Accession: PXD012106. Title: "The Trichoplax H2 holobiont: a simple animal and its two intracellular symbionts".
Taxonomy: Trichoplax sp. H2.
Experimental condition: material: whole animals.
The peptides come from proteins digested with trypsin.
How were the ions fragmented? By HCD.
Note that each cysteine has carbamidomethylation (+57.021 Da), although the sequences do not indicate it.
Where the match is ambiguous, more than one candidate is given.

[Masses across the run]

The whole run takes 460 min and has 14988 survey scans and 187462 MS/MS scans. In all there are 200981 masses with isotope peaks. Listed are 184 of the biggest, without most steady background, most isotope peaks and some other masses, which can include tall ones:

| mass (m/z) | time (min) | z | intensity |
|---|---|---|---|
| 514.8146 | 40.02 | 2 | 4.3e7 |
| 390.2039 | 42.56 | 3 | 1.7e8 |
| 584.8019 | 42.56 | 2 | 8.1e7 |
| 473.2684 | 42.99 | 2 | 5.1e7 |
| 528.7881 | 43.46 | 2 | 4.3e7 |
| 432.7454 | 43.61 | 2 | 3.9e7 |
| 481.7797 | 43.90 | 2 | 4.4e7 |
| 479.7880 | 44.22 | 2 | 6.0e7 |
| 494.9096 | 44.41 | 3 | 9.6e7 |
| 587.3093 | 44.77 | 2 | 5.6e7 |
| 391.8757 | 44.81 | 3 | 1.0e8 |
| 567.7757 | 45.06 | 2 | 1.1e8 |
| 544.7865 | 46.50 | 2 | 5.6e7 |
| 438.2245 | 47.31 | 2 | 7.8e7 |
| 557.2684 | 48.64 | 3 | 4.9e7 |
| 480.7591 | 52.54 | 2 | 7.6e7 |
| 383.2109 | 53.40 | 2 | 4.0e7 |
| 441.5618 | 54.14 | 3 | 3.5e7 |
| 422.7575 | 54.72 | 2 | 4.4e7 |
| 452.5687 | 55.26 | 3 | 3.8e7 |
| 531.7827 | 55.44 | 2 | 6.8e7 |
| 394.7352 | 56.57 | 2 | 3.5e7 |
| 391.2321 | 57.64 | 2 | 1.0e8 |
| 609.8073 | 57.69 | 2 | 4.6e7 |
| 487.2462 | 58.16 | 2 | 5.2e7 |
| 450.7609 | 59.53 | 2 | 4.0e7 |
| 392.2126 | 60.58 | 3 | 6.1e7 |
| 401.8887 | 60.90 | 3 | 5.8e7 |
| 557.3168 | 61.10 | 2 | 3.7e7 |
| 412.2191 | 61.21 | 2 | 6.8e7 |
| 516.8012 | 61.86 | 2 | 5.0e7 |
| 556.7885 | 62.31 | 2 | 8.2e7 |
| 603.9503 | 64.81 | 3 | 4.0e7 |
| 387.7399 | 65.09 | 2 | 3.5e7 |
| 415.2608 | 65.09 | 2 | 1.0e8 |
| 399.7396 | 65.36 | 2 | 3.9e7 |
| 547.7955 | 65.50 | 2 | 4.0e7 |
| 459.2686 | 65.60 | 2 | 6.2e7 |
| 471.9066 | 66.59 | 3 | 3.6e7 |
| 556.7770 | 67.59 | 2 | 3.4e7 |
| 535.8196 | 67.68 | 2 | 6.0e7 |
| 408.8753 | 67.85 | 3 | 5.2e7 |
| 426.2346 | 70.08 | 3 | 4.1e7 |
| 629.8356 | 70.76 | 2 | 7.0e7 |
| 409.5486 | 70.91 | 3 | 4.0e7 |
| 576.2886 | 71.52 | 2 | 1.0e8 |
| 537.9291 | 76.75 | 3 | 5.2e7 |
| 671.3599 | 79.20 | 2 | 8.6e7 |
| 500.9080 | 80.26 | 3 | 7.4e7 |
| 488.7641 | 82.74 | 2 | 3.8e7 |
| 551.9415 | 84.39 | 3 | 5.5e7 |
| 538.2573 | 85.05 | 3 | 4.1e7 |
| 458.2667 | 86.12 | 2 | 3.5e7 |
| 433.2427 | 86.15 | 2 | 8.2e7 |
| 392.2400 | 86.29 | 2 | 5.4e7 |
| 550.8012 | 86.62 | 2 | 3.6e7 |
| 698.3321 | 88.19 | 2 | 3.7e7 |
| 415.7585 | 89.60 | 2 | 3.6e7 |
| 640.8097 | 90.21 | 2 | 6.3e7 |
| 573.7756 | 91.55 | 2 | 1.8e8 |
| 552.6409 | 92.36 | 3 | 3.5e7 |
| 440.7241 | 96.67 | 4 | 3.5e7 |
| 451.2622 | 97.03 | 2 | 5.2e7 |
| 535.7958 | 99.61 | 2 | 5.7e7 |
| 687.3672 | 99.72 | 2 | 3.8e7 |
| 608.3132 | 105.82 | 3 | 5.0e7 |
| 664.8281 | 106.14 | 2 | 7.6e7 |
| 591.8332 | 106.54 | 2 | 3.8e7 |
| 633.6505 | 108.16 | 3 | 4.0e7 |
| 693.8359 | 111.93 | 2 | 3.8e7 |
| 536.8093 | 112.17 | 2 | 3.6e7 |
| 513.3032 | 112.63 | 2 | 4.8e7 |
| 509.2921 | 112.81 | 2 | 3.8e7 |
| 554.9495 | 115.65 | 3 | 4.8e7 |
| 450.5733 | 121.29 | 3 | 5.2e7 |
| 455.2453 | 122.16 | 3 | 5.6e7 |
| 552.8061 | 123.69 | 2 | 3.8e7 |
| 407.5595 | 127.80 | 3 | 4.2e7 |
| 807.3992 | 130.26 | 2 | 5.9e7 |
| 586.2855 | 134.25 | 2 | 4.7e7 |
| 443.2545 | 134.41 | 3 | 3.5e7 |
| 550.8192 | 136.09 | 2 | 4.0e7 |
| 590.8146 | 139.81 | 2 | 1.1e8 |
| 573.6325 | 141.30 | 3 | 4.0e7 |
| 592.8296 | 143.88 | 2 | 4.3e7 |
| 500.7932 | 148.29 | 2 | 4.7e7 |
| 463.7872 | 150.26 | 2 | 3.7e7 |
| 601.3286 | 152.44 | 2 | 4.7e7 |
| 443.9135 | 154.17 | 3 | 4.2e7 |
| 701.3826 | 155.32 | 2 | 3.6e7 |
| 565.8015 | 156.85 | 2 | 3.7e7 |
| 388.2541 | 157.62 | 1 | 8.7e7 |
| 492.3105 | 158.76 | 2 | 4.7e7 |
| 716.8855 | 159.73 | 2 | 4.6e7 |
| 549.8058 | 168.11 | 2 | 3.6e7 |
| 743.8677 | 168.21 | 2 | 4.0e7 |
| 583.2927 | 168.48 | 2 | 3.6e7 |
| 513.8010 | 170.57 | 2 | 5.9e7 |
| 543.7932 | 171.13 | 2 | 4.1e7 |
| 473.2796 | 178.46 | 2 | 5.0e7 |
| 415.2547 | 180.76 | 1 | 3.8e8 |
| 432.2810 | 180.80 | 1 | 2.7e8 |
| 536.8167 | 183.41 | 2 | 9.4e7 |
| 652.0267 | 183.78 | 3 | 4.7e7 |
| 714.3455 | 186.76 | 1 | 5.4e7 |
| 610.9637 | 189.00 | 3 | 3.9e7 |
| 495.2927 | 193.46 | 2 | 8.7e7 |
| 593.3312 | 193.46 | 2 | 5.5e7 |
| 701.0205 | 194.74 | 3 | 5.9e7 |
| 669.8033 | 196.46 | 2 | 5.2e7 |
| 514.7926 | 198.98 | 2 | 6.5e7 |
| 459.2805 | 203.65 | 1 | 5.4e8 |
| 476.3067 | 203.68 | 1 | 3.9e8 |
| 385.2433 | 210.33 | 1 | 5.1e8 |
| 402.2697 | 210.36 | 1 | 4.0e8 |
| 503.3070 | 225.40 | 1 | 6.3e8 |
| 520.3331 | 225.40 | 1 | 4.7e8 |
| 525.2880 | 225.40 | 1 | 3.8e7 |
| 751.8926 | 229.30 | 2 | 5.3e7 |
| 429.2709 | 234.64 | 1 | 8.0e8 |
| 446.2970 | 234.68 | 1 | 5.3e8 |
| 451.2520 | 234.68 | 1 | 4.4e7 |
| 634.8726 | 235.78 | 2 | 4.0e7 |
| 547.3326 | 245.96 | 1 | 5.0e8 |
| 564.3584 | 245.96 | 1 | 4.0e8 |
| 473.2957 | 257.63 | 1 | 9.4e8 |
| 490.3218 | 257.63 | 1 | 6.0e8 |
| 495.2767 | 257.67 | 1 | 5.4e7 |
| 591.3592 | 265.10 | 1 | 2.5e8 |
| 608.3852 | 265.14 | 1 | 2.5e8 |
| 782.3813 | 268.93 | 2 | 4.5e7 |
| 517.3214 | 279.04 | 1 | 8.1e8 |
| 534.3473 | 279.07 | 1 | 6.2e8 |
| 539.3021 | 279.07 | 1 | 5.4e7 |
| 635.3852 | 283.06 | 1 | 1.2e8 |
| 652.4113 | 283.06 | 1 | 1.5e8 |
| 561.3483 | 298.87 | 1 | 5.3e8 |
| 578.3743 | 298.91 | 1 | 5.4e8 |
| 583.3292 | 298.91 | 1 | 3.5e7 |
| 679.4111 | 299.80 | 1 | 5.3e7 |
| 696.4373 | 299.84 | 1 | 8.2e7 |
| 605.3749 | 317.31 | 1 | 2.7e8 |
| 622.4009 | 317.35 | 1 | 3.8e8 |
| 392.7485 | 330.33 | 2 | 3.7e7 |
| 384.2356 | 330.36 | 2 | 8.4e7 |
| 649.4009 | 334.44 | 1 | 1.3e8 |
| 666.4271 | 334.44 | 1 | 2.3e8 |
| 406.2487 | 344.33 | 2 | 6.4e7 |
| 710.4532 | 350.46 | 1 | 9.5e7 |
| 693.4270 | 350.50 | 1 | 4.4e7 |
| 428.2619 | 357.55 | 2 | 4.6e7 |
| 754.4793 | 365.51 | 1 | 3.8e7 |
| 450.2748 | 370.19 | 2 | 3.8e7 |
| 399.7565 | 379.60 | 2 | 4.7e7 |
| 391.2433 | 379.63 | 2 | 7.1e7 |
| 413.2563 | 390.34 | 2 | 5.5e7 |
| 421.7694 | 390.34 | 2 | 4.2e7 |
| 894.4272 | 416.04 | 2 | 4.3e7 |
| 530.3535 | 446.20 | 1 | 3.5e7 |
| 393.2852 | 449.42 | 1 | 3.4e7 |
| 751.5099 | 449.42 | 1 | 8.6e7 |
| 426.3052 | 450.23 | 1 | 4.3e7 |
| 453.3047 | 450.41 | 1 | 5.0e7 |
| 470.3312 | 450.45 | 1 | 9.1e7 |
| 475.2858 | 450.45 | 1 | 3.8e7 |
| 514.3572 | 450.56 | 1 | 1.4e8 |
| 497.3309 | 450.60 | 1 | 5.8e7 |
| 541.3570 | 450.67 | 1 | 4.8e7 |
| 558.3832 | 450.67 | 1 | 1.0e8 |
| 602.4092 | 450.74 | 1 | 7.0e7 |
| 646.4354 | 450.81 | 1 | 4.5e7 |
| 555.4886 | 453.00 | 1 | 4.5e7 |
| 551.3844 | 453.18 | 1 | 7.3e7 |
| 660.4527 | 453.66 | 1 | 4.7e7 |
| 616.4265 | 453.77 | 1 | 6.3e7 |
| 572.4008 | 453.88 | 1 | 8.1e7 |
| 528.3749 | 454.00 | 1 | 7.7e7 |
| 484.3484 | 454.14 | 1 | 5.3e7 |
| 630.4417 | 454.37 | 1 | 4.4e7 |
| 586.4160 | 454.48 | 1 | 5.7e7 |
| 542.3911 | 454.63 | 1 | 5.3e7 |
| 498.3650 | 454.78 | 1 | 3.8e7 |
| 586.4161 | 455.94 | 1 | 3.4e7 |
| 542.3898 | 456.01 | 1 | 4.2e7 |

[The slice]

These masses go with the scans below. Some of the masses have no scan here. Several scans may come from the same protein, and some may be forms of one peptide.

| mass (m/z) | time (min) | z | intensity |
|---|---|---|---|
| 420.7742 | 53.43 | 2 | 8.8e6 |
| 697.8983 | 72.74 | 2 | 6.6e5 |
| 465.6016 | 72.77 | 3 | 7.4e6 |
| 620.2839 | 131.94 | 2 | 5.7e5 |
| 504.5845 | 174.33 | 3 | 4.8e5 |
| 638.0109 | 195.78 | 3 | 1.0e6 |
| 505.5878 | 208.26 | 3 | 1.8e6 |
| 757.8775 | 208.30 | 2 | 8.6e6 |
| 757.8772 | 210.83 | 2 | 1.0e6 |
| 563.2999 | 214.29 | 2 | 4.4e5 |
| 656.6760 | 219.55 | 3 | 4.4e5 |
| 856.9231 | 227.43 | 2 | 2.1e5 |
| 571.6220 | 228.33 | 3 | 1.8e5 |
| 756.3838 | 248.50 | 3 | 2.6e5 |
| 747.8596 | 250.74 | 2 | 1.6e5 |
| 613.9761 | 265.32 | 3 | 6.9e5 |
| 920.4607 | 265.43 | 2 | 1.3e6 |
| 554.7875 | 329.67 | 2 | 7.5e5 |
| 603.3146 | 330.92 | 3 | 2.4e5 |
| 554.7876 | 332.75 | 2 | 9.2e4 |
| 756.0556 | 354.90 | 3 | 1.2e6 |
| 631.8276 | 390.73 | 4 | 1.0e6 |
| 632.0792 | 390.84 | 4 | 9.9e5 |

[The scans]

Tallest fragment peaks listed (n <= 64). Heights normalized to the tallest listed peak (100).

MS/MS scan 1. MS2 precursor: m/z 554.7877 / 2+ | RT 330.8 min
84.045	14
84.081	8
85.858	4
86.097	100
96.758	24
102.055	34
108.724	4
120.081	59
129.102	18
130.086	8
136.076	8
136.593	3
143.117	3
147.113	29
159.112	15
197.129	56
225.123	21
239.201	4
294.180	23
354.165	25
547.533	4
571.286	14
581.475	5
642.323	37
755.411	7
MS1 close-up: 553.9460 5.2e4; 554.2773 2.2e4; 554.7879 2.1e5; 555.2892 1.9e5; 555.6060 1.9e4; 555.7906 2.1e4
Candidate: (-17.03)-QLELANYFK
Confidence in the match: firm
From: glutamate carboxypeptidase II (TRIADDRAFT_64334, B3SAI0, Trichoplax adhaerens)
Fragment ions: 86.097 -> imm(L/I) | 120.081 -> imm(F) | 197.129 -> a2 | 642.323 -> y5 | 102.055 -> imm(E) | 147.113 -> y1 | 354.165 -> b3 | 294.180 -> y2 | 225.123 -> b2 | 129.102 -> y1-H2O | 571.286 -> y4 | 84.045 -> a1 | 84.081 -> imm(K-NH3) | 136.076 -> imm(Y) | 130.086 -> y1-NH3 | 755.411 -> y6

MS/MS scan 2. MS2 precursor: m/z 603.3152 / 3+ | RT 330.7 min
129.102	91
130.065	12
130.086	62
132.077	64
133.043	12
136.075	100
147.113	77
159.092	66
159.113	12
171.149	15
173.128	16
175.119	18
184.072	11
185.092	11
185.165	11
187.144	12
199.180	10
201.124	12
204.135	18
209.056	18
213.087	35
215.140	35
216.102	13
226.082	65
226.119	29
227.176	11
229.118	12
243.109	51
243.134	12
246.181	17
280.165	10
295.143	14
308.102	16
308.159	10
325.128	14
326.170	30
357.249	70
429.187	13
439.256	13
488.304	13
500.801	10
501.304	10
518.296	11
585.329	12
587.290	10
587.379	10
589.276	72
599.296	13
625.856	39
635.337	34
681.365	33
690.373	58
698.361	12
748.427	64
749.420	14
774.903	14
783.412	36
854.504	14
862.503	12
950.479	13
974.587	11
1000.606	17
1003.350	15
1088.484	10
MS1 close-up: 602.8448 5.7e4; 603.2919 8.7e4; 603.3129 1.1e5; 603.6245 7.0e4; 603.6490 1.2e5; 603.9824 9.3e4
Candidate: NQWESYGLDKVELVK
Confidence in the match: firm
From: glutamate carboxypeptidase II (TRIADDRAFT_64334, B3SAI0, Trichoplax adhaerens)
Fragment ions: 136.075 -> imm(Y) | 129.102 -> y1-H2O | 147.113 -> y1 | 159.092 -> imm(W) | 226.082 -> b2-NH3 | 130.086 -> y1-NH3 | 690.373 -> y12++ | 243.109 -> b2 | 625.856 -> y11++ | 783.412 -> y13++ | 215.140 -> internal EL-CO | 681.365 -> y12-H2O++ | 246.181 -> y2 | 1000.606 -> y9 | 774.903 -> y13-NH3++ | 488.304 -> y4 | 429.187 -> b3 | 229.118 -> internal LD | 201.124 -> internal LD-CO | 243.134 -> internal EL | 501.304 -> y9++ M+1 | 500.801 -> y9++ | 587.379 -> y5

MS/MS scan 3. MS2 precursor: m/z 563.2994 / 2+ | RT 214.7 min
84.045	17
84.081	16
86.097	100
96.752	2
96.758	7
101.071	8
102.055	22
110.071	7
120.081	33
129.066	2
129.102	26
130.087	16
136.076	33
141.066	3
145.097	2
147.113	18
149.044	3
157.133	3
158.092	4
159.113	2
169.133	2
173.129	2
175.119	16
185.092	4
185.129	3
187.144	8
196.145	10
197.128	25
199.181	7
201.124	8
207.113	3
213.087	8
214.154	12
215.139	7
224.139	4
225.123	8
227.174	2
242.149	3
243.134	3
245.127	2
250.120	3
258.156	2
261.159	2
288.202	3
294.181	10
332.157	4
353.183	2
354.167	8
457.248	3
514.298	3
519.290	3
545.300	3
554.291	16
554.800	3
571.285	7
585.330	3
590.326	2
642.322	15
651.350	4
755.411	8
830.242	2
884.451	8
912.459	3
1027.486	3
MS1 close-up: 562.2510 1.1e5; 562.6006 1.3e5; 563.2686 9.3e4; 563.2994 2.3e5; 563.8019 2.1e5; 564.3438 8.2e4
Compared with scan 1, the neutral mass is about 17.02 Da heavier. Recurring here: that scan's y1, y2, y4, y5 and y6. Moved by the same mass: scan 1's b2 to 242.149.
Candidate: QLELANYFK
Confidence in the match: firm
From: glutamate carboxypeptidase II (TRIADDRAFT_64334, B3SAI0, Trichoplax adhaerens)
Fragment ions: 86.097 -> imm(L/I) | 120.081 -> imm(F) | 136.076 -> imm(Y) | 129.102 -> y1-H2O | 102.055 -> imm(E) | 147.113 -> y1 | 84.045 -> imm(E-H2O) | 130.087 -> y1-NH3 | 554.291 -> precursor-H2O++ | 84.081 -> imm(K-NH3) | 642.322 -> y5 | 214.154 -> a2 | 294.181 -> y2 | 225.123 -> b2-NH3 | 101.071 -> a1 | 354.167 -> b3-NH3 | 884.451 -> y7 | 755.411 -> y6 | 215.139 -> internal LE-CO | 571.285 -> y4 | 651.350 -> b6-H2O | 224.139 -> b2-H2O | 242.149 -> b2 | 157.133 -> internal LA-CO | 243.134 -> internal LE | 457.248 -> y3 | 185.129 -> internal LA | 353.183 -> b3-H2O

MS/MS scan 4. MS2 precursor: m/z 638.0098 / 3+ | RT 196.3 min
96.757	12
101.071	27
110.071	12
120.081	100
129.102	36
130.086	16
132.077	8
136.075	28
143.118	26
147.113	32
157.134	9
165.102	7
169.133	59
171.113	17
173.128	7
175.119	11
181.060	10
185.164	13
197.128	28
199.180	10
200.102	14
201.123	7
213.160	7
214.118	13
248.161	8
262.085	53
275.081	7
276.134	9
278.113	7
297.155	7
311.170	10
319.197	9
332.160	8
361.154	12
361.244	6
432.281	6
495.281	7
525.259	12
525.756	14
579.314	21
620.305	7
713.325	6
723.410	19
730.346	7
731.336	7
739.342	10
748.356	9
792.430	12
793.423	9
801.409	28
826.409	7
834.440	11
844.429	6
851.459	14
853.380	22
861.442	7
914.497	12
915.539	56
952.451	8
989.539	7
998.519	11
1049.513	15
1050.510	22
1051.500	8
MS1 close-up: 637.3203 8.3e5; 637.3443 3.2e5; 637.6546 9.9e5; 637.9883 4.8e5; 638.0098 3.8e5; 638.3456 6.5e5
Candidate: VGLKDSSNIFQYQATIK
Confidence in the match: good
From: glutamate carboxypeptidase II (TRIADDRAFT_64334, B3SAI0, Trichoplax adhaerens)
Fragment ions: 120.081 -> imm(F) | 129.102 -> a2 | 147.113 -> y1 | 136.075 -> imm(Y) | 801.409 -> b8 | 101.071 -> imm(Q) | 723.410 -> y6 | 130.086 -> y1-NH3 | 851.459 -> y7 | 914.497 -> b9 | 834.440 -> y7-NH3 | 998.519 -> y8 | 361.244 -> y3 | 432.281 -> y4

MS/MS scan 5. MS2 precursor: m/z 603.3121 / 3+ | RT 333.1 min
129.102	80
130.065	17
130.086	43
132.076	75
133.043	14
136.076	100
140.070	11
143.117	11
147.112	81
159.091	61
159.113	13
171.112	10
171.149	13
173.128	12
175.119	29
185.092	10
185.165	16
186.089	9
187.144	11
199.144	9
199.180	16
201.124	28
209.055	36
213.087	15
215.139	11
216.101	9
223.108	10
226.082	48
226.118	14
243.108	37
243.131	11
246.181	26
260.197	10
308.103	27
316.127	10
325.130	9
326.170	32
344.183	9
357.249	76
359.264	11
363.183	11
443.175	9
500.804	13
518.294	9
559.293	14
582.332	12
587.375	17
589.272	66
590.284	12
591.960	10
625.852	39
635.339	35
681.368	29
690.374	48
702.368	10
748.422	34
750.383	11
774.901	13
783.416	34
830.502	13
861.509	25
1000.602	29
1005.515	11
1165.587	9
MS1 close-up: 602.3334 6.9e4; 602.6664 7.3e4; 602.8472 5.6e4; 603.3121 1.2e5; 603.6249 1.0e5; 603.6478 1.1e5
The same precursor as scan 2, but 2 min later. Recurring here: scan 2's y1, y2, y5, y9, y9++, y11++, y12++ and y13++.
Candidate: NQWESYGLDKVELVK
Confidence in the match: firm
From: glutamate carboxypeptidase II (TRIADDRAFT_64334, B3SAI0, Trichoplax adhaerens)
Fragment ions: 136.076 -> imm(Y) | 147.112 -> y1 | 129.102 -> y1-H2O | 159.091 -> imm(W) | 690.374 -> y12++ | 226.082 -> b2-NH3 | 130.086 -> y1-NH3 | 625.852 -> y11++ | 243.108 -> b2 | 783.416 -> y13++ | 1000.602 -> y9 | 681.368 -> y12-H2O++ | 246.181 -> y2 | 587.375 -> y5 | 774.901 -> y13-NH3++ | 500.804 -> y9++ | 830.502 -> y7 | 582.332 -> y10++ | 359.264 -> y3 | 143.117 -> internal GL-CO | 215.139 -> internal EL-CO | 243.131 -> internal EL | 171.112 -> internal GL | 316.127 -> internal WE

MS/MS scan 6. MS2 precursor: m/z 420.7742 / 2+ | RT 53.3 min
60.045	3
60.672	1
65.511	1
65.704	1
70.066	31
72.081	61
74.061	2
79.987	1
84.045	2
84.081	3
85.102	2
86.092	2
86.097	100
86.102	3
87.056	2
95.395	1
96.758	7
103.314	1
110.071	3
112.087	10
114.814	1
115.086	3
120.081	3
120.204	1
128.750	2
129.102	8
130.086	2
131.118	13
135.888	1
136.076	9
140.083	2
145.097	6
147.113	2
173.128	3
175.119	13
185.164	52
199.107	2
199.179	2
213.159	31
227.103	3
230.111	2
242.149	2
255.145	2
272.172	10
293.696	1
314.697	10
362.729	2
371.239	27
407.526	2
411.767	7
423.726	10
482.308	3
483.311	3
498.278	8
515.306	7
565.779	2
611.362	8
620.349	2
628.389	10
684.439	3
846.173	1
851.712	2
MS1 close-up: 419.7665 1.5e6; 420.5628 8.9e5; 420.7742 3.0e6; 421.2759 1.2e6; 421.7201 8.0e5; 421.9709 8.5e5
Candidate: VLLSRPR
Confidence in the match: fair
From: glutamate carboxypeptidase II (TRIADDRAFT_64334, B3SAI0, Trichoplax adhaerens), if the peptide is right
Fragment ions: 86.097 -> imm(L/I) | 72.081 -> imm(V) | 185.164 -> a2 | 70.066 -> imm(P) | 213.159 -> b2 | 371.239 -> y6++ | 175.119 -> y1 | 272.172 -> y2 | 314.697 -> y5++ | 628.389 -> y5 | 112.087 -> imm(R-NH3) | 611.362 -> y5-NH3 | 498.278 -> y4-NH3 | 411.767 -> precursor-H2O++ | 515.306 -> y4 | 60.045 -> imm(S) | 255.145 -> y2-NH3 | 362.729 -> y6-NH3++

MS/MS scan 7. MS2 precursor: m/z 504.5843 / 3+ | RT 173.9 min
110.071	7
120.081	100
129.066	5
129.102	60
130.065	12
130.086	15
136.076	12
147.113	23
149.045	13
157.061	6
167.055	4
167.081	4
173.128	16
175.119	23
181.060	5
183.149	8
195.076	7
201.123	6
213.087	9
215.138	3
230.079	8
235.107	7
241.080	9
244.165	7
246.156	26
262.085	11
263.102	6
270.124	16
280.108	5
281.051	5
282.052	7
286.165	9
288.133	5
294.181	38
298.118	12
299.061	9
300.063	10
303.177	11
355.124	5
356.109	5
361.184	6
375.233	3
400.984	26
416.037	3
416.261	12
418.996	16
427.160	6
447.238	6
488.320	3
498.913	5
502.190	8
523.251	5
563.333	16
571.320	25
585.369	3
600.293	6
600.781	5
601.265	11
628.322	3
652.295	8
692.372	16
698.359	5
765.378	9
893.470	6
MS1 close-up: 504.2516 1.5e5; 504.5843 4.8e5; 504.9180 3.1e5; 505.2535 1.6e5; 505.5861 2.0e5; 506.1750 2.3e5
Candidate: QEDFVKLENDFK
Confidence in the match: firm
From: glutamate carboxypeptidase II (TRIADDRAFT_64334, B3SAI0, Trichoplax adhaerens)
Fragment ions: 120.081 -> imm(F) | 129.102 -> y1-H2O | 294.181 -> y2 | 147.113 -> y1 | 130.086 -> y1-NH3 | 601.265 -> b5-H2O | 765.378 -> y6 | 241.080 -> b2-NH3 | 502.190 -> b4-H2O | 652.295 -> y5 | 447.238 -> y7++ | 893.470 -> y7 | 523.251 -> y4 | 498.913 -> precursor-NH3+++ | 356.109 -> b3-NH3 | 600.781 -> b10-H2O++ | 355.124 -> b3-H2O | 488.320 -> internal FVKL

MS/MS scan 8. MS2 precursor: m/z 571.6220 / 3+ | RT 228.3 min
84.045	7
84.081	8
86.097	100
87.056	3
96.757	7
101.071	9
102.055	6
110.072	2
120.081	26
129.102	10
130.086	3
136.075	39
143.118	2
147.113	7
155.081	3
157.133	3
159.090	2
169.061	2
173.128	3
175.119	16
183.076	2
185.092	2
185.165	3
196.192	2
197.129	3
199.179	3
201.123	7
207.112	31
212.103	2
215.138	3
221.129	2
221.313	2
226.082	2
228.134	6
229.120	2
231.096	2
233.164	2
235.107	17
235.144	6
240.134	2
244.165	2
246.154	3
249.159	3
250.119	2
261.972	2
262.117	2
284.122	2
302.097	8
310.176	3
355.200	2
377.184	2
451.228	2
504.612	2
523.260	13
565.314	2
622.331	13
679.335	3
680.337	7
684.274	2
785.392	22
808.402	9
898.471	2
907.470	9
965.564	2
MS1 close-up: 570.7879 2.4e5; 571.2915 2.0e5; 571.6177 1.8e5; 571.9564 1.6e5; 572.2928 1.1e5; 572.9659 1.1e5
Candidate: EATVDGELIYVNYAR
Confidence in the match: good
From: glutamate carboxypeptidase II (TRIADDRAFT_64334, B3SAI0, Trichoplax adhaerens)
Fragment ions: 86.097 -> imm(L/I) | 136.075 -> imm(Y) | 207.112 -> internal YA-CO | 785.392 -> y6 | 235.107 -> internal YA | 175.119 -> y1 | 523.260 -> y4 | 622.331 -> y5 | 302.097 -> internal DGE | 84.045 -> imm(E-H2O) | 201.123 -> internal TV | 102.055 -> a1 | 87.056 -> imm(N) | 246.154 -> y2 | 173.128 -> internal TV-CO | 898.471 -> y7 | 284.122 -> b3-H2O | 684.274 -> b7-H2O | 377.184 -> internal YVN | 183.076 -> b2-H2O

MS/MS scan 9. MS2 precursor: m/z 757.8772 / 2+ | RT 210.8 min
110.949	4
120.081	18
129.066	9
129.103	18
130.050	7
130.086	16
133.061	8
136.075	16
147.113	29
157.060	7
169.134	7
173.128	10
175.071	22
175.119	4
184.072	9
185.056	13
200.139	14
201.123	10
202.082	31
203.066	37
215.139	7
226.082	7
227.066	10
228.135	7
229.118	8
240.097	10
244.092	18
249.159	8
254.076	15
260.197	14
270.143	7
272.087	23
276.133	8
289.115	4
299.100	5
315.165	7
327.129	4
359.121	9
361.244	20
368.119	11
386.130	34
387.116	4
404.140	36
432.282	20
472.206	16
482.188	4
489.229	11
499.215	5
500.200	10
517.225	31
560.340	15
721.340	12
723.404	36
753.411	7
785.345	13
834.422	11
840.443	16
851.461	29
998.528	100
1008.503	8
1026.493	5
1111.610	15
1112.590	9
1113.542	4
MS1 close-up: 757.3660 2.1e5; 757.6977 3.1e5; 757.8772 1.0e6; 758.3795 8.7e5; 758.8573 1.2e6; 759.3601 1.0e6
Against scan 4, this peptide measures about 397.27 Da lighter. Shared peaks include scan 4's y1, y3, y4, y6, y7 and y8. Moved by the same mass: scan 4's b8 to 404.140 (b4 here), b9 to 517.225 (b5 here).
Candidate: DSSNIFQYQATIK
Confidence in the match: firm
From: glutamate carboxypeptidase II (TRIADDRAFT_64334, B3SAI0, Trichoplax adhaerens)
Fragment ions: 998.528 -> y8 | 203.066 -> b2 | 404.140 -> b4 | 723.404 -> y6 | 386.130 -> b4-H2O | 202.082 -> internal SN | 517.225 -> b5 | 147.113 -> y1 | 851.461 -> y7 | 272.087 -> b3-H2O | 175.071 -> a2 | 361.244 -> y3 | 432.282 -> y4 | 129.103 -> y1-H2O | 120.081 -> imm(F) | 130.086 -> y1-NH3 | 136.075 -> imm(Y) | 560.340 -> y5 | 1111.610 -> y9 | 260.197 -> y2 | 200.139 -> internal NI-CO | 185.056 -> b2-H2O | 489.229 -> a5 | 500.200 -> b5-NH3 | 184.072 -> internal SN-H2O | 276.133 -> internal FQ | 215.139 -> internal TI | 228.135 -> internal NI | 315.165 -> internal SNI | 499.215 -> b5-H2O | 289.115 -> internal SSN | 387.116 -> b4-NH3

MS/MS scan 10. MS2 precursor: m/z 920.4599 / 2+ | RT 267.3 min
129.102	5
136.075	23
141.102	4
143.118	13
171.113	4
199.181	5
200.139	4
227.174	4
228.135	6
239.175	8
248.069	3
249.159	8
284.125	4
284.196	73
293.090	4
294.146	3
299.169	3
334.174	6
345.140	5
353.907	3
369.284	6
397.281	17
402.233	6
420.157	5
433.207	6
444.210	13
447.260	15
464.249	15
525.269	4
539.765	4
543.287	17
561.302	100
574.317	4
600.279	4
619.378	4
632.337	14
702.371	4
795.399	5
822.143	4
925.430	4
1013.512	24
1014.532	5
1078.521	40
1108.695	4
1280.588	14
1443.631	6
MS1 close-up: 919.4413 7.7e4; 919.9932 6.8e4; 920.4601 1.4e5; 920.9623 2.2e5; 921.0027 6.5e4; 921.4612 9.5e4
Candidate: GLILYSDPADYAPPGYK
Confidence in the match: firm
From: glutamate carboxypeptidase II (TRIADDRAFT_64334, B3SAI0, Trichoplax adhaerens)
Fragment ions: 561.302 -> y5 | 284.196 -> b3 | 1078.521 -> y10 | 136.075 -> imm(Y) | 397.281 -> b4 | 464.249 -> y4 | 632.337 -> y6 | 1280.588 -> y12 | 143.118 -> a2 | 369.284 -> a4 | 1443.631 -> y13 | 199.181 -> internal LI-CO | 795.399 -> y7 | 129.102 -> y1-H2O | 539.765 -> y10++ | 284.125 -> internal DPA | 171.113 -> b2 | 227.174 -> internal LI

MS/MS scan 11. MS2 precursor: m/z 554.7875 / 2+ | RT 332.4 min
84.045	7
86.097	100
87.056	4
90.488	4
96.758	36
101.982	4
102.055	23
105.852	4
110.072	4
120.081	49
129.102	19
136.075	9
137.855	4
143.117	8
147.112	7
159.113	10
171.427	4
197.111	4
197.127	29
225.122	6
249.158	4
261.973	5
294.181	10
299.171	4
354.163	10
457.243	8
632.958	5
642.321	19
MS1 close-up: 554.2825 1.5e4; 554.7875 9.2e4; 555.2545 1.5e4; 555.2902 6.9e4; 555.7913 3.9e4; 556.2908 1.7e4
Same precursor as scan 1, but 2 min later. The peaks in common include scan 1's b2, b3, y1, y2 and y5.
Candidate: (-17.03)-QLELANYFK
Confidence in the match: firm
From: glutamate carboxypeptidase II (TRIADDRAFT_64334, B3SAI0, Trichoplax adhaerens)
Fragment ions: 86.097 -> imm(L/I) | 120.081 -> imm(F) | 197.127 -> a2 | 102.055 -> imm(E) | 129.102 -> y1-H2O | 642.321 -> y5 | 294.181 -> y2 | 354.163 -> b3 | 136.075 -> imm(Y) | 457.243 -> y3 | 147.112 -> y1 | 84.045 -> a1 | 225.122 -> b2 | 87.056 -> imm(N) | 299.171 -> internal LAN

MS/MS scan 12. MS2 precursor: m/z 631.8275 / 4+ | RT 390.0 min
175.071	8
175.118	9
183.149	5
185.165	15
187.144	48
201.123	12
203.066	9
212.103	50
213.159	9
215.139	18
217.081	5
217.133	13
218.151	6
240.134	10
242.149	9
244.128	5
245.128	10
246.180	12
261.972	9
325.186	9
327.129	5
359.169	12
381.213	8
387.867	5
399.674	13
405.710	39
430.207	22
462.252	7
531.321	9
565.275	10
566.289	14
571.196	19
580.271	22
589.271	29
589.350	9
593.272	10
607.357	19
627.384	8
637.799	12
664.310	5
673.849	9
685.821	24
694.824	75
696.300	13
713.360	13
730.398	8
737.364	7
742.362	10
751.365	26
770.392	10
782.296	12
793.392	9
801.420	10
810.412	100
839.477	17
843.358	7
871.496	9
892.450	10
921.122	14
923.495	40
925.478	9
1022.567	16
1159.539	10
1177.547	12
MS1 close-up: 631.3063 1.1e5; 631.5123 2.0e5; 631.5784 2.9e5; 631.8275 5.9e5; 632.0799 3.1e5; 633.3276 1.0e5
Candidate: EKVLHPDENDPNIVLPFNAYAK with an M+1 precursor
Confidence in the match: firm
From: glutamate carboxypeptidase II (TRIADDRAFT_64334, B3SAI0, Trichoplax adhaerens)
Fragment ions: 810.412 -> y7 | 694.824 -> b12++ | 212.103 -> internal PN | 923.495 -> y8 | 405.710 -> y7++ | 589.271 -> b10++ | 751.365 -> b13++ | 685.821 -> b12-H2O++ | 580.271 -> b10-H2O++ | 430.207 -> internal PFNA | 571.196 -> internal PDEND | 607.357 -> b5 | 1022.567 -> y9 | 185.165 -> internal VL-CO | 566.289 -> y5 | 713.360 -> y6 | 217.133 -> internal PF-CO | 1177.547 -> b10 | 637.799 -> b11++ | 359.169 -> internal PFN | 201.123 -> y2-NH3 | 742.362 -> b13-H2O++ | 240.134 -> b2-H2O | 593.272 -> internal PFNAY | 245.128 -> internal PF | 801.420 -> b7-H2O | 1159.539 -> b10-H2O | 793.392 -> y7-NH3 | 213.159 -> internal VL | 589.350 -> b5-H2O | 325.186 -> internal PNI | 381.213 -> y3 | 462.252 -> y8++ | 218.151 -> y2 | 327.129 -> internal NDP | 664.310 -> internal PFNAYA

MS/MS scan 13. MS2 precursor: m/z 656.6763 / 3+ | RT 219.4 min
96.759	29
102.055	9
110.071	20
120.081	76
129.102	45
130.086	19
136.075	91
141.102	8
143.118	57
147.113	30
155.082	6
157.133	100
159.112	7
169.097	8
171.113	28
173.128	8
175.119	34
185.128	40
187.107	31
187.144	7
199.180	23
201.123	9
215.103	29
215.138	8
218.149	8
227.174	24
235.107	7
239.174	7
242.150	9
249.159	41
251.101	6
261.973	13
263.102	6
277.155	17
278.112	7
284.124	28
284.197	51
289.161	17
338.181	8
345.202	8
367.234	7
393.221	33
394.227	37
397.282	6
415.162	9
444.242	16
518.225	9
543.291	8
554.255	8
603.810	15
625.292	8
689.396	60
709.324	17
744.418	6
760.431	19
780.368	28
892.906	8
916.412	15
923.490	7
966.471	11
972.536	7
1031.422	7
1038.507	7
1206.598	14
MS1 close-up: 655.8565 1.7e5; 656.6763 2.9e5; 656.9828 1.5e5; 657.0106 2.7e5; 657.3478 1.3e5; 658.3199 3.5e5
Against scan 10, this peptide measures about 128.10 Da heavier. Shared peaks include that scan's b2, b3 and b4. Moved by the same mass, divided by the ion's charge: scan 10's y5 to 689.396 (y6 here), y6 to 760.431 (y7 here), y7 to 923.490 (y8 here), y10++ to 603.810 (y11++ here).
Candidate: GLILYSDPADYAPPGYKK
Confidence in the match: firm
From: glutamate carboxypeptidase II (TRIADDRAFT_64334, B3SAI0, Trichoplax adhaerens)
Fragment ions: 136.075 -> imm(Y) | 689.396 -> y6 | 143.118 -> a2 | 284.197 -> b3 | 129.102 -> y1-H2O | 147.113 -> y1 | 284.124 -> internal DPA | 171.113 -> b2 | 130.086 -> y1-NH3 | 760.431 -> y7 | 603.810 -> y11++ | 518.225 -> internal PADYA | 345.202 -> y6++ | 543.291 -> internal PPGYK | 923.490 -> y8 | 397.282 -> b4

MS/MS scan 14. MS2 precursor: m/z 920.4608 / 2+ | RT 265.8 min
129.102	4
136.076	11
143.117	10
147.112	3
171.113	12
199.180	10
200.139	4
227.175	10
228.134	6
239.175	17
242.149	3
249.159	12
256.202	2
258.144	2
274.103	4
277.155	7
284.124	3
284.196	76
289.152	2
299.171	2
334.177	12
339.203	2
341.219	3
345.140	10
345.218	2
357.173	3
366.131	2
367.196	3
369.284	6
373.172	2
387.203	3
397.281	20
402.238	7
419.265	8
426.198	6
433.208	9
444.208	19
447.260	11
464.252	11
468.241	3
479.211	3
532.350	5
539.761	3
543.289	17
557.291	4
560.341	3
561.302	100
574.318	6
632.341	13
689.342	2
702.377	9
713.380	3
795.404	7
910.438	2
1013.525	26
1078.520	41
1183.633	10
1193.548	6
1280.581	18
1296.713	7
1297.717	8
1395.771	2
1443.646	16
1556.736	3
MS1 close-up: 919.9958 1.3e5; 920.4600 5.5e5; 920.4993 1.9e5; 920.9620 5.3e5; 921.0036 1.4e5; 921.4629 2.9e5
Same precursor as scan 10, but 2 min earlier. Recurring here: scan 10's y4, y5, y6, y7, y10, y10++, y12 and y13.
Candidate: GLILYSDPADYAPPGYK
Confidence in the match: firm
From: glutamate carboxypeptidase II (TRIADDRAFT_64334, B3SAI0, Trichoplax adhaerens)
Fragment ions: 561.302 -> y5 | 284.196 -> b3 | 1078.520 -> y10 | 397.281 -> b4 | 1280.581 -> y12 | 1443.646 -> y13 | 632.341 -> y6 | 171.113 -> b2 | 249.159 -> internal LY-CO | 464.252 -> y4 | 136.076 -> imm(Y) | 143.117 -> a2 | 199.180 -> internal LI-CO | 227.175 -> internal LI | 277.155 -> internal LY | 795.404 -> y7 | 1193.548 -> y11 | 369.284 -> a4 | 532.350 -> a5 | 129.102 -> y1-H2O | 284.124 -> internal DPA | 1556.736 -> y14 | 479.211 -> internal LYSD | 560.341 -> b5 | 539.761 -> y10++ | 147.112 -> y1 | 367.196 -> y3 | 256.202 -> a3 | 366.131 -> internal YSD | 910.438 -> y8
Probable co-eluting peptide: VSDAAVIGIPNIDGGELAK, charge 2, m/z 920.00; its peaks: 373.172 -> b4 | 444.208 -> b5 | 574.318 -> y6 | 713.380 -> b8 | 1013.525 -> y10 | 1183.633 -> y12 | 1296.713 -> y13

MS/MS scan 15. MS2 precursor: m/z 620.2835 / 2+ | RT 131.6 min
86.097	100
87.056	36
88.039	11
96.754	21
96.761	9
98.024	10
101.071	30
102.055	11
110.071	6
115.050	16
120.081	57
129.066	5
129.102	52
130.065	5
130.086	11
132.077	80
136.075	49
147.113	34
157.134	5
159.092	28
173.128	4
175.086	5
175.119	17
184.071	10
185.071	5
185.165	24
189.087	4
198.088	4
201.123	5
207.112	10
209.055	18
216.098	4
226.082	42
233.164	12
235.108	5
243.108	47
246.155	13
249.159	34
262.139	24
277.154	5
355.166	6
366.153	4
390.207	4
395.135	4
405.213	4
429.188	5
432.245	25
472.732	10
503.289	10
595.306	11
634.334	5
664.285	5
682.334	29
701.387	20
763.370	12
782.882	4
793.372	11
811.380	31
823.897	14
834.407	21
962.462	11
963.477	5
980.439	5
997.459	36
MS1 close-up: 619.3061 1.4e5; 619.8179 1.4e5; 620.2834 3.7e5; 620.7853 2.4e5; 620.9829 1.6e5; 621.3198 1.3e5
Against scan 5, this peptide measures about 568.36 Da lighter. Shared peaks include that scan's b2 and y1. Moved by the same mass: that scan's y7 to 262.139 (y2 here), y9 to 432.245 (y4 here).
Candidate: NQWESYGLDK
Confidence in the match: firm
From: glutamate carboxypeptidase II (TRIADDRAFT_64334, B3SAI0, Trichoplax adhaerens)
Fragment ions: 86.097 -> imm(L/I) | 129.102 -> y1-H2O | 136.075 -> imm(Y) | 243.108 -> b2 | 226.082 -> b2-NH3 | 997.459 -> y8 | 87.056 -> a1 | 147.113 -> y1 | 811.380 -> y7 | 101.071 -> imm(Q) | 682.334 -> y6 | 159.092 -> imm(W) | 432.245 -> y4 | 262.139 -> y2 | 595.306 -> y5 | 793.372 -> y7-H2O | 130.086 -> y1-NH3 | 88.039 -> imm(D) | 102.055 -> imm(E) | 429.188 -> b3 | 980.439 -> y8-NH3
Probable co-eluting peptide: YLQAEMASGIR, charge 2, m/z 619.81; its peaks: 175.119 -> y1 | 277.154 -> b2 | 405.213 -> b3 | 503.289 -> y5 | 634.334 -> y6 | 763.370 -> y7 | 834.407 -> y8

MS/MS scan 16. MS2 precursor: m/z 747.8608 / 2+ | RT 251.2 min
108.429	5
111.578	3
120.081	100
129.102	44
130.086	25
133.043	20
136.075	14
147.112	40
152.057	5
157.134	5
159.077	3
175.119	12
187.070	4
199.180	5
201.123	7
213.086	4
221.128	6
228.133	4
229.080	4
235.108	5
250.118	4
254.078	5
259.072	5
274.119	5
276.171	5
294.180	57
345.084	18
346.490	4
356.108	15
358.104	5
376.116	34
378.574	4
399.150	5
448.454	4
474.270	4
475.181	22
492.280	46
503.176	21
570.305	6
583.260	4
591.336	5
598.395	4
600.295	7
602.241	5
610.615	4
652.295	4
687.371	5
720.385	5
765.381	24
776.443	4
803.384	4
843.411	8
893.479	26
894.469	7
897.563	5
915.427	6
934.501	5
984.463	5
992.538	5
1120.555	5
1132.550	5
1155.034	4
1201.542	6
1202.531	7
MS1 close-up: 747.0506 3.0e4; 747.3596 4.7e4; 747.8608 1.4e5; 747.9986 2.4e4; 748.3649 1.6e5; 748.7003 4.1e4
Relative to scan 7, this peptide measures about 17.02 Da lighter. Shared peaks include that scan's y1, y2, y5, y6 and y7.
Candidate: (-17.03)-QEDFVKLENDFK
Confidence in the match: firm
From: glutamate carboxypeptidase II (TRIADDRAFT_64334, B3SAI0, Trichoplax adhaerens)
Fragment ions: 120.081 -> imm(F) | 294.180 -> y2 | 129.102 -> y1-H2O | 147.112 -> y1 | 893.479 -> y7 | 130.086 -> y1-NH3 | 765.381 -> y6 | 475.181 -> a4 | 503.176 -> b4 | 356.108 -> b3 | 843.411 -> b7 | 570.305 -> y9++ | 1201.542 -> b10 | 992.538 -> y8 | 602.241 -> b5 | 276.171 -> y2-H2O | 652.295 -> y5 | 213.086 -> a2

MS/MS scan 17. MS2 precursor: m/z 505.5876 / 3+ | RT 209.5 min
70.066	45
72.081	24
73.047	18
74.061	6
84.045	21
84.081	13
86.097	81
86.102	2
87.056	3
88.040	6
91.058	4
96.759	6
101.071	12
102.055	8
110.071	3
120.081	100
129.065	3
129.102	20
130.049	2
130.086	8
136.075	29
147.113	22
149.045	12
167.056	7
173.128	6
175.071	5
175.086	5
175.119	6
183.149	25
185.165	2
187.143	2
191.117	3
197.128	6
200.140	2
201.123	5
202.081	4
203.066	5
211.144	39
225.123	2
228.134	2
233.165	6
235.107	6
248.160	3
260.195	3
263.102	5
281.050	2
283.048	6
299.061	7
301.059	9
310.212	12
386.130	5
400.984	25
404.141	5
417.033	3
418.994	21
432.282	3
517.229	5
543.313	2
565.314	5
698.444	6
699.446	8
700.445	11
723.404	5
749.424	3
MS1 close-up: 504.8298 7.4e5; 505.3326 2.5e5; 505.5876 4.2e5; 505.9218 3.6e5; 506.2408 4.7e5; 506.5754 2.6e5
Same neutral mass as scan 9, in a different charge state. Shared peaks include scan 9's b2, b4, b5, y1, y2, y4 and y6.
Candidate: DSSNIFQYQATIK
Confidence in the match: firm
From: glutamate carboxypeptidase II (TRIADDRAFT_64334, B3SAI0, Trichoplax adhaerens)
Fragment ions: 120.081 -> imm(F) | 86.097 -> imm(L/I) | 136.075 -> imm(Y) | 147.113 -> y1 | 84.045 -> imm(Q-NH3) | 129.102 -> y1-H2O | 84.081 -> imm(K-NH3) | 101.071 -> imm(Q) | 130.086 -> y1-NH3 | 88.040 -> a1 | 74.061 -> y1++ | 723.404 -> y6 | 203.066 -> b2 | 517.229 -> b5 | 386.130 -> b4-H2O | 404.141 -> b4 | 175.071 -> a2 | 432.282 -> y4 | 260.195 -> y2 | 87.056 -> imm(N) | 543.313 -> y5-NH3

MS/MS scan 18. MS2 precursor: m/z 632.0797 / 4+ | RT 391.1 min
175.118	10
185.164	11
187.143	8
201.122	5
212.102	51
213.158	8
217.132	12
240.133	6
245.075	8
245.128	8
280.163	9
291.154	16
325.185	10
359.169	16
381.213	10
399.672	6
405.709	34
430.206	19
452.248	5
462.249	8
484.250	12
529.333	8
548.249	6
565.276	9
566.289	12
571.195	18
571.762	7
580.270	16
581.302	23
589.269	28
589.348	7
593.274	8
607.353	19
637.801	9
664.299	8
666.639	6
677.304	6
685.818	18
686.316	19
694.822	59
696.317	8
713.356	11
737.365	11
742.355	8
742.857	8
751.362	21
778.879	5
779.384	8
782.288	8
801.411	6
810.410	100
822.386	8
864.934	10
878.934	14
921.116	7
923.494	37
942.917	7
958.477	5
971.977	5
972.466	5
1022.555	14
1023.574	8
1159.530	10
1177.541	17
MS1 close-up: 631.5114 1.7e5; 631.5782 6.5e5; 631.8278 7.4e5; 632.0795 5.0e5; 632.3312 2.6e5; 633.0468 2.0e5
Candidate: EKVLHPDENDPNIVLPFNAYAK with an M+2 precursor
Confidence in the match: firm
From: glutamate carboxypeptidase II (TRIADDRAFT_64334, B3SAI0, Trichoplax adhaerens)
Fragment ions: 810.410 -> y7 | 694.822 -> b12++ | 212.102 -> internal PN | 923.494 -> y8 | 405.709 -> y7++ | 589.269 -> b10++ | 751.362 -> b13++ | 607.353 -> b5 | 686.316 -> b12-H2O++ M+1 | 430.206 -> internal PFNA | 685.818 -> b12-H2O++ | 571.195 -> internal PDEND | 1177.541 -> b10 | 359.169 -> internal PFN | 580.270 -> b10-H2O++ | 1022.555 -> y9 | 566.289 -> y5 | 217.132 -> internal PF-CO | 713.356 -> y6 | 185.164 -> internal VL-CO | 1159.530 -> b10-H2O | 381.213 -> y3 | 325.185 -> internal PNI | 637.801 -> b11++ | 245.075 -> internal DE | 213.158 -> internal VL | 742.857 -> b13-NH3++ | 245.128 -> internal PF | 742.355 -> b13-H2O++ | 462.249 -> y8++ | 589.348 -> b5-H2O | 240.133 -> b2-H2O | 201.122 -> y2-NH3 | 452.248 -> y4

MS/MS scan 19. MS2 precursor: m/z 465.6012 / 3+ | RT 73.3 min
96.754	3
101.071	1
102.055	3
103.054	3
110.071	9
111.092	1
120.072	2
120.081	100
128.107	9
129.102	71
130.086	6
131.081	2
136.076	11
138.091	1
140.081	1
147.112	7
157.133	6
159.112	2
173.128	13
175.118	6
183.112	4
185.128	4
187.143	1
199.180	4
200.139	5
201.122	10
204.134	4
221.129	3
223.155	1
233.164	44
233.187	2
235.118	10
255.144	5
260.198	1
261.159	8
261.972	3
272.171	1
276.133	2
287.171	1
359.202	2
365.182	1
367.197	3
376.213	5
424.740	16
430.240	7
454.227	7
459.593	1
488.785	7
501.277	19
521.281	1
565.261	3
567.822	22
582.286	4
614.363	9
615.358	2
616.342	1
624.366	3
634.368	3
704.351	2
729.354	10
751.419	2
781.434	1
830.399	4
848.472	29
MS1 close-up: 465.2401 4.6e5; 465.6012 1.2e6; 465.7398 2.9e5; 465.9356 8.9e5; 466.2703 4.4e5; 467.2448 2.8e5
Candidate: FLSAKPHIAASPR
Confidence in the match: firm
From: glutamate carboxypeptidase II (TRIADDRAFT_64334, B3SAI0, Trichoplax adhaerens)
Fragment ions: 120.081 -> imm(F) | 233.164 -> a2 | 848.472 -> y8 | 567.822 -> y11++ | 501.277 -> y5 | 424.740 -> y8++ | 173.128 -> internal LS-CO | 235.118 -> internal PH | 201.122 -> internal LS | 614.363 -> y6 | 110.071 -> imm(H) | 261.159 -> b2 | 430.240 -> y4 | 488.785 -> y9++ | 157.133 -> internal IA-CO | 175.118 -> y1 | 376.213 -> y7++ | 255.144 -> y2-NH3 | 200.139 -> internal AK | 185.128 -> internal IA | 183.112 -> internal LS-H2O | 624.366 -> y12++ | 615.358 -> y12-H2O++ | 359.202 -> y3 | 751.419 -> y7 | 459.593 -> precursor-H2O+++ | 272.171 -> y2 | 781.434 -> b7 | 287.171 -> internal SAK

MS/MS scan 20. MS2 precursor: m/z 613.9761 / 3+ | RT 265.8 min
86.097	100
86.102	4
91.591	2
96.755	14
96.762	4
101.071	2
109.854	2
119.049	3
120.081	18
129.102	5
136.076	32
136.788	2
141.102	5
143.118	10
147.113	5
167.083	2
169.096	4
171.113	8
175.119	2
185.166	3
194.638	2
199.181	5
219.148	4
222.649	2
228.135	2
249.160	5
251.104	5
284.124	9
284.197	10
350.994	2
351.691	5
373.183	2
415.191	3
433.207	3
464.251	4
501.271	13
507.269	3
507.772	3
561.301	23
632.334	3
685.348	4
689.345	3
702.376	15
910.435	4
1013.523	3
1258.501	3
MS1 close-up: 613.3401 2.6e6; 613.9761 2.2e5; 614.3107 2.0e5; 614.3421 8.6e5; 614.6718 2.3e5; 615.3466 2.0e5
The same neutral mass as scan 14, in a different charge state and at about the same time. Recurring here: that scan's b2, b3, y1, y4, y5, y6 and y8.
Candidate: GLILYSDPADYAPPGYK
Confidence in the match: good
From: glutamate carboxypeptidase II (TRIADDRAFT_64334, B3SAI0, Trichoplax adhaerens)
Fragment ions: 86.097 -> imm(L/I) | 136.076 -> imm(Y) | 561.301 -> y5 | 284.197 -> b3 | 143.118 -> a2 | 284.124 -> internal DPA | 171.113 -> b2 | 251.104 -> internal YS | 147.113 -> y1 | 141.102 -> internal PA-CO | 129.102 -> y1-H2O | 169.096 -> internal PA | 464.251 -> y4 | 910.435 -> y8 | 632.334 -> y6

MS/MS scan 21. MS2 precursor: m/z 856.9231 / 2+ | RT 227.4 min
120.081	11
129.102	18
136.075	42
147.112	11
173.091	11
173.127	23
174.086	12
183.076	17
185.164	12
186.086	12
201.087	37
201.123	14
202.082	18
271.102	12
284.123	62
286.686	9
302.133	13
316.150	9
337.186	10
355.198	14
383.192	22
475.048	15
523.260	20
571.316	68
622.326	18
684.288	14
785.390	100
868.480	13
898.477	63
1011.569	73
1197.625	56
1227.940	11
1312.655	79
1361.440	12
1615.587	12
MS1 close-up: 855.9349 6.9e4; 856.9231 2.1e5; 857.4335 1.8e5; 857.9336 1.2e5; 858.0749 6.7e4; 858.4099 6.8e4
The same neutral mass as scan 8, at another charge. The peaks in common include that scan's y4, y5, y6 and y7.
Candidate: EATVDGELIYVNYAR
Confidence in the match: good
From: glutamate carboxypeptidase II (TRIADDRAFT_64334, B3SAI0, Trichoplax adhaerens)
Fragment ions: 785.390 -> y6 | 1312.655 -> y11 | 1011.569 -> y8 | 898.477 -> y7 | 284.123 -> b3-H2O | 1197.625 -> y10 | 136.075 -> imm(Y) | 201.087 -> b2 | 173.127 -> internal TV-CO | 383.192 -> b4-H2O | 523.260 -> y4 | 622.326 -> y5 | 183.076 -> b2-H2O | 684.288 -> b7-H2O | 201.123 -> internal TV | 302.133 -> b3 | 173.091 -> a2 | 316.150 -> internal TVD

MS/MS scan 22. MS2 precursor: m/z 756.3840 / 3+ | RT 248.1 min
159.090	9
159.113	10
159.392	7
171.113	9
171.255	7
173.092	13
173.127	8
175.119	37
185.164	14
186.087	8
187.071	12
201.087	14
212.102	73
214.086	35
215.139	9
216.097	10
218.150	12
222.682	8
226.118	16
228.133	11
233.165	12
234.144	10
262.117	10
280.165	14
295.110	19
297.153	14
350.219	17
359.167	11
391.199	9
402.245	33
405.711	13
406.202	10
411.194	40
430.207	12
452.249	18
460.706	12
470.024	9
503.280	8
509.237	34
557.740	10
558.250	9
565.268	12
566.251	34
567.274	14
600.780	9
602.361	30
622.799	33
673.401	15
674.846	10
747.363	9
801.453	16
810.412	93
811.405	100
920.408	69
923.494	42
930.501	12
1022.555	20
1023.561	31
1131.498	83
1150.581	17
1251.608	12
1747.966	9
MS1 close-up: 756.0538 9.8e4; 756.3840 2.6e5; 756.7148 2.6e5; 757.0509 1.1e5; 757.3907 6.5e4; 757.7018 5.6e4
Candidate: VLHPDENDPNIVLPFNAYAK with an M+1 precursor
Confidence in the match: tentative
Other candidates: VLHPDENDPNIVLPFN(+0.98)AYAK (speculative)
Deamidation and a 13C precursor both add about 1 Da.
From: glutamate carboxypeptidase II (TRIADDRAFT_64334, B3SAI0, Trichoplax adhaerens), if the peptide is right
Fragment ions (first sequence): 810.412 -> y7 | 1131.498 -> b10 | 920.408 -> b8 | 923.494 -> y8 | 566.251 -> b10++ | 509.237 -> b9++ | 622.799 -> b11++ | 1023.561 -> y9 M+1 | 1022.555 -> y9 | 452.249 -> y4 | 350.219 -> b3 | 185.164 -> a2 | 405.711 -> y7++ | 430.207 -> internal PFNA | 218.150 -> y2 | 460.706 -> b8++ | 359.167 -> internal PFN | 557.740 -> b10-NH3++ | 503.280 -> y9-NH3++

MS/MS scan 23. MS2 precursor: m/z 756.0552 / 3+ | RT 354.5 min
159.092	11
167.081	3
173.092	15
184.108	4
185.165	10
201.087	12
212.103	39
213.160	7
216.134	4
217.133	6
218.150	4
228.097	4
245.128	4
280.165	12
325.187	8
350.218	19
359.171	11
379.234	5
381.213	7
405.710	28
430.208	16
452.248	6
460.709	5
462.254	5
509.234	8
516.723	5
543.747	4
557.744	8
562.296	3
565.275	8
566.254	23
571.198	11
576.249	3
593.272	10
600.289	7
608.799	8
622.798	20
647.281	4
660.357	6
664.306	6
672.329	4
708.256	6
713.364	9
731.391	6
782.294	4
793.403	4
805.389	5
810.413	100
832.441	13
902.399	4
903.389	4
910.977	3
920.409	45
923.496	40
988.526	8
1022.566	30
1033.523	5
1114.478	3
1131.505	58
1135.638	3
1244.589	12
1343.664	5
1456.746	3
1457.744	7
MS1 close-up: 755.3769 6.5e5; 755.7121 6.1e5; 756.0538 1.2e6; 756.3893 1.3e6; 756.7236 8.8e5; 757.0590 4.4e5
Candidate: VLHPDENDPNIVLPFNAYAK
Confidence in the match: firm
From: glutamate carboxypeptidase II (TRIADDRAFT_64334, B3SAI0, Trichoplax adhaerens)
Fragment ions: 810.413 -> y7 | 1131.505 -> b10 | 920.409 -> b8 | 923.496 -> y8 | 212.103 -> internal PN | 1022.566 -> y9 | 405.710 -> y7++ | 566.254 -> b10++ | 622.798 -> b11++ | 350.218 -> b3 | 430.208 -> internal PFNA | 1244.589 -> b11 | 571.198 -> internal PDEND | 359.171 -> internal PFN | 185.165 -> a2 | 593.272 -> internal PFNAY | 713.364 -> y6 | 509.234 -> b9++ | 557.744 -> b10-NH3++ | 325.187 -> internal PNI | 213.160 -> b2 | 381.213 -> y3 | 217.133 -> internal PF-CO | 731.391 -> y13++ | 452.248 -> y4 | 664.306 -> internal PFNAYA | 1343.664 -> b12 | 460.709 -> b8++ | 805.389 -> b7 | 462.254 -> y8++ | 184.108 -> internal PN-CO | 245.128 -> internal PF | 902.399 -> b8-H2O | 903.389 -> b8-NH3 | 218.150 -> y2 | 672.329 -> b12++ | 562.296 -> b5 | 1114.478 -> b10-NH3 | 1456.746 -> b13

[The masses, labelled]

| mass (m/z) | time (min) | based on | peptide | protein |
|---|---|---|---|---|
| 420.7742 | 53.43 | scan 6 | VLLSRPR (uncertain) | glutamate carboxypeptidase II (B3SAI0), if the peptide is right |
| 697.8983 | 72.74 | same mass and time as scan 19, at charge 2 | FLSAKPHIAASPR | glutamate carboxypeptidase II (B3SAI0) |
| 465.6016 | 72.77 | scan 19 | FLSAKPHIAASPR | glutamate carboxypeptidase II (B3SAI0) |
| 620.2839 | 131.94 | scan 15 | NQWESYGLDK | glutamate carboxypeptidase II (B3SAI0) |
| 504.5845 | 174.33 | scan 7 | QEDFVKLENDFK | glutamate carboxypeptidase II (B3SAI0) |
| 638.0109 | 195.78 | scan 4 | VGLKDSSNIFQYQATIK | glutamate carboxypeptidase II (B3SAI0) |
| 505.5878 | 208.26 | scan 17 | DSSNIFQYQATIK | glutamate carboxypeptidase II (B3SAI0) |
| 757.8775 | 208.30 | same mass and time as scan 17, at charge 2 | DSSNIFQYQATIK | glutamate carboxypeptidase II (B3SAI0) |
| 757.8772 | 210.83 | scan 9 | DSSNIFQYQATIK | glutamate carboxypeptidase II (B3SAI0) |
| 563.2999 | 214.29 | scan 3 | QLELANYFK | glutamate carboxypeptidase II (B3SAI0) |
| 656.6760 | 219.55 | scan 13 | GLILYSDPADYAPPGYKK | glutamate carboxypeptidase II (B3SAI0) |
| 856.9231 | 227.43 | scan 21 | EATVDGELIYVNYAR | glutamate carboxypeptidase II (B3SAI0) |
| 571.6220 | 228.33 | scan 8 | EATVDGELIYVNYAR | glutamate carboxypeptidase II (B3SAI0) |
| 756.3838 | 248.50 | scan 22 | VLHPDENDPNIVLPFNAYAK with an M+1 precursor (uncertain) | glutamate carboxypeptidase II (B3SAI0), if the peptide is right |
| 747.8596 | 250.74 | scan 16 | (-17.03)-QEDFVKLENDFK | glutamate carboxypeptidase II (B3SAI0) |
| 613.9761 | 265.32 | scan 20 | GLILYSDPADYAPPGYK | glutamate carboxypeptidase II (B3SAI0) |
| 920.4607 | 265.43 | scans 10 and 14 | GLILYSDPADYAPPGYK | glutamate carboxypeptidase II (B3SAI0) |
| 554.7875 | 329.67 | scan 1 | (-17.03)-QLELANYFK | glutamate carboxypeptidase II (B3SAI0) |
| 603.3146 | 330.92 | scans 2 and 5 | NQWESYGLDKVELVK | glutamate carboxypeptidase II (B3SAI0) |
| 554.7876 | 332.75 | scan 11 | (-17.03)-QLELANYFK | glutamate carboxypeptidase II (B3SAI0) |
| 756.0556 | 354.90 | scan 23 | VLHPDENDPNIVLPFNAYAK | glutamate carboxypeptidase II (B3SAI0) |
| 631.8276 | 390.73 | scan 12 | EKVLHPDENDPNIVLPFNAYAK with an M+1 precursor | glutamate carboxypeptidase II (B3SAI0) |
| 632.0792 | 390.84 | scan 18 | EKVLHPDENDPNIVLPFNAYAK with an M+2 precursor | glutamate carboxypeptidase II (B3SAI0) |

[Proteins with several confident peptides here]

- Scans 1, 2, 3, 4, 5, 7, 8, 9, 10, 11, 12, 13, 14, 15, 16, 17, 18, 19, 20, 21 and 23: 12 peptides of glutamate carboxypeptidase II (TRIADDRAFT_64334, B3SAI0, Trichoplax adhaerens). These scans cover residues 6-42, 58-123 and 154-171 of its 670 residues. Scans 6 and 22 may belong here too.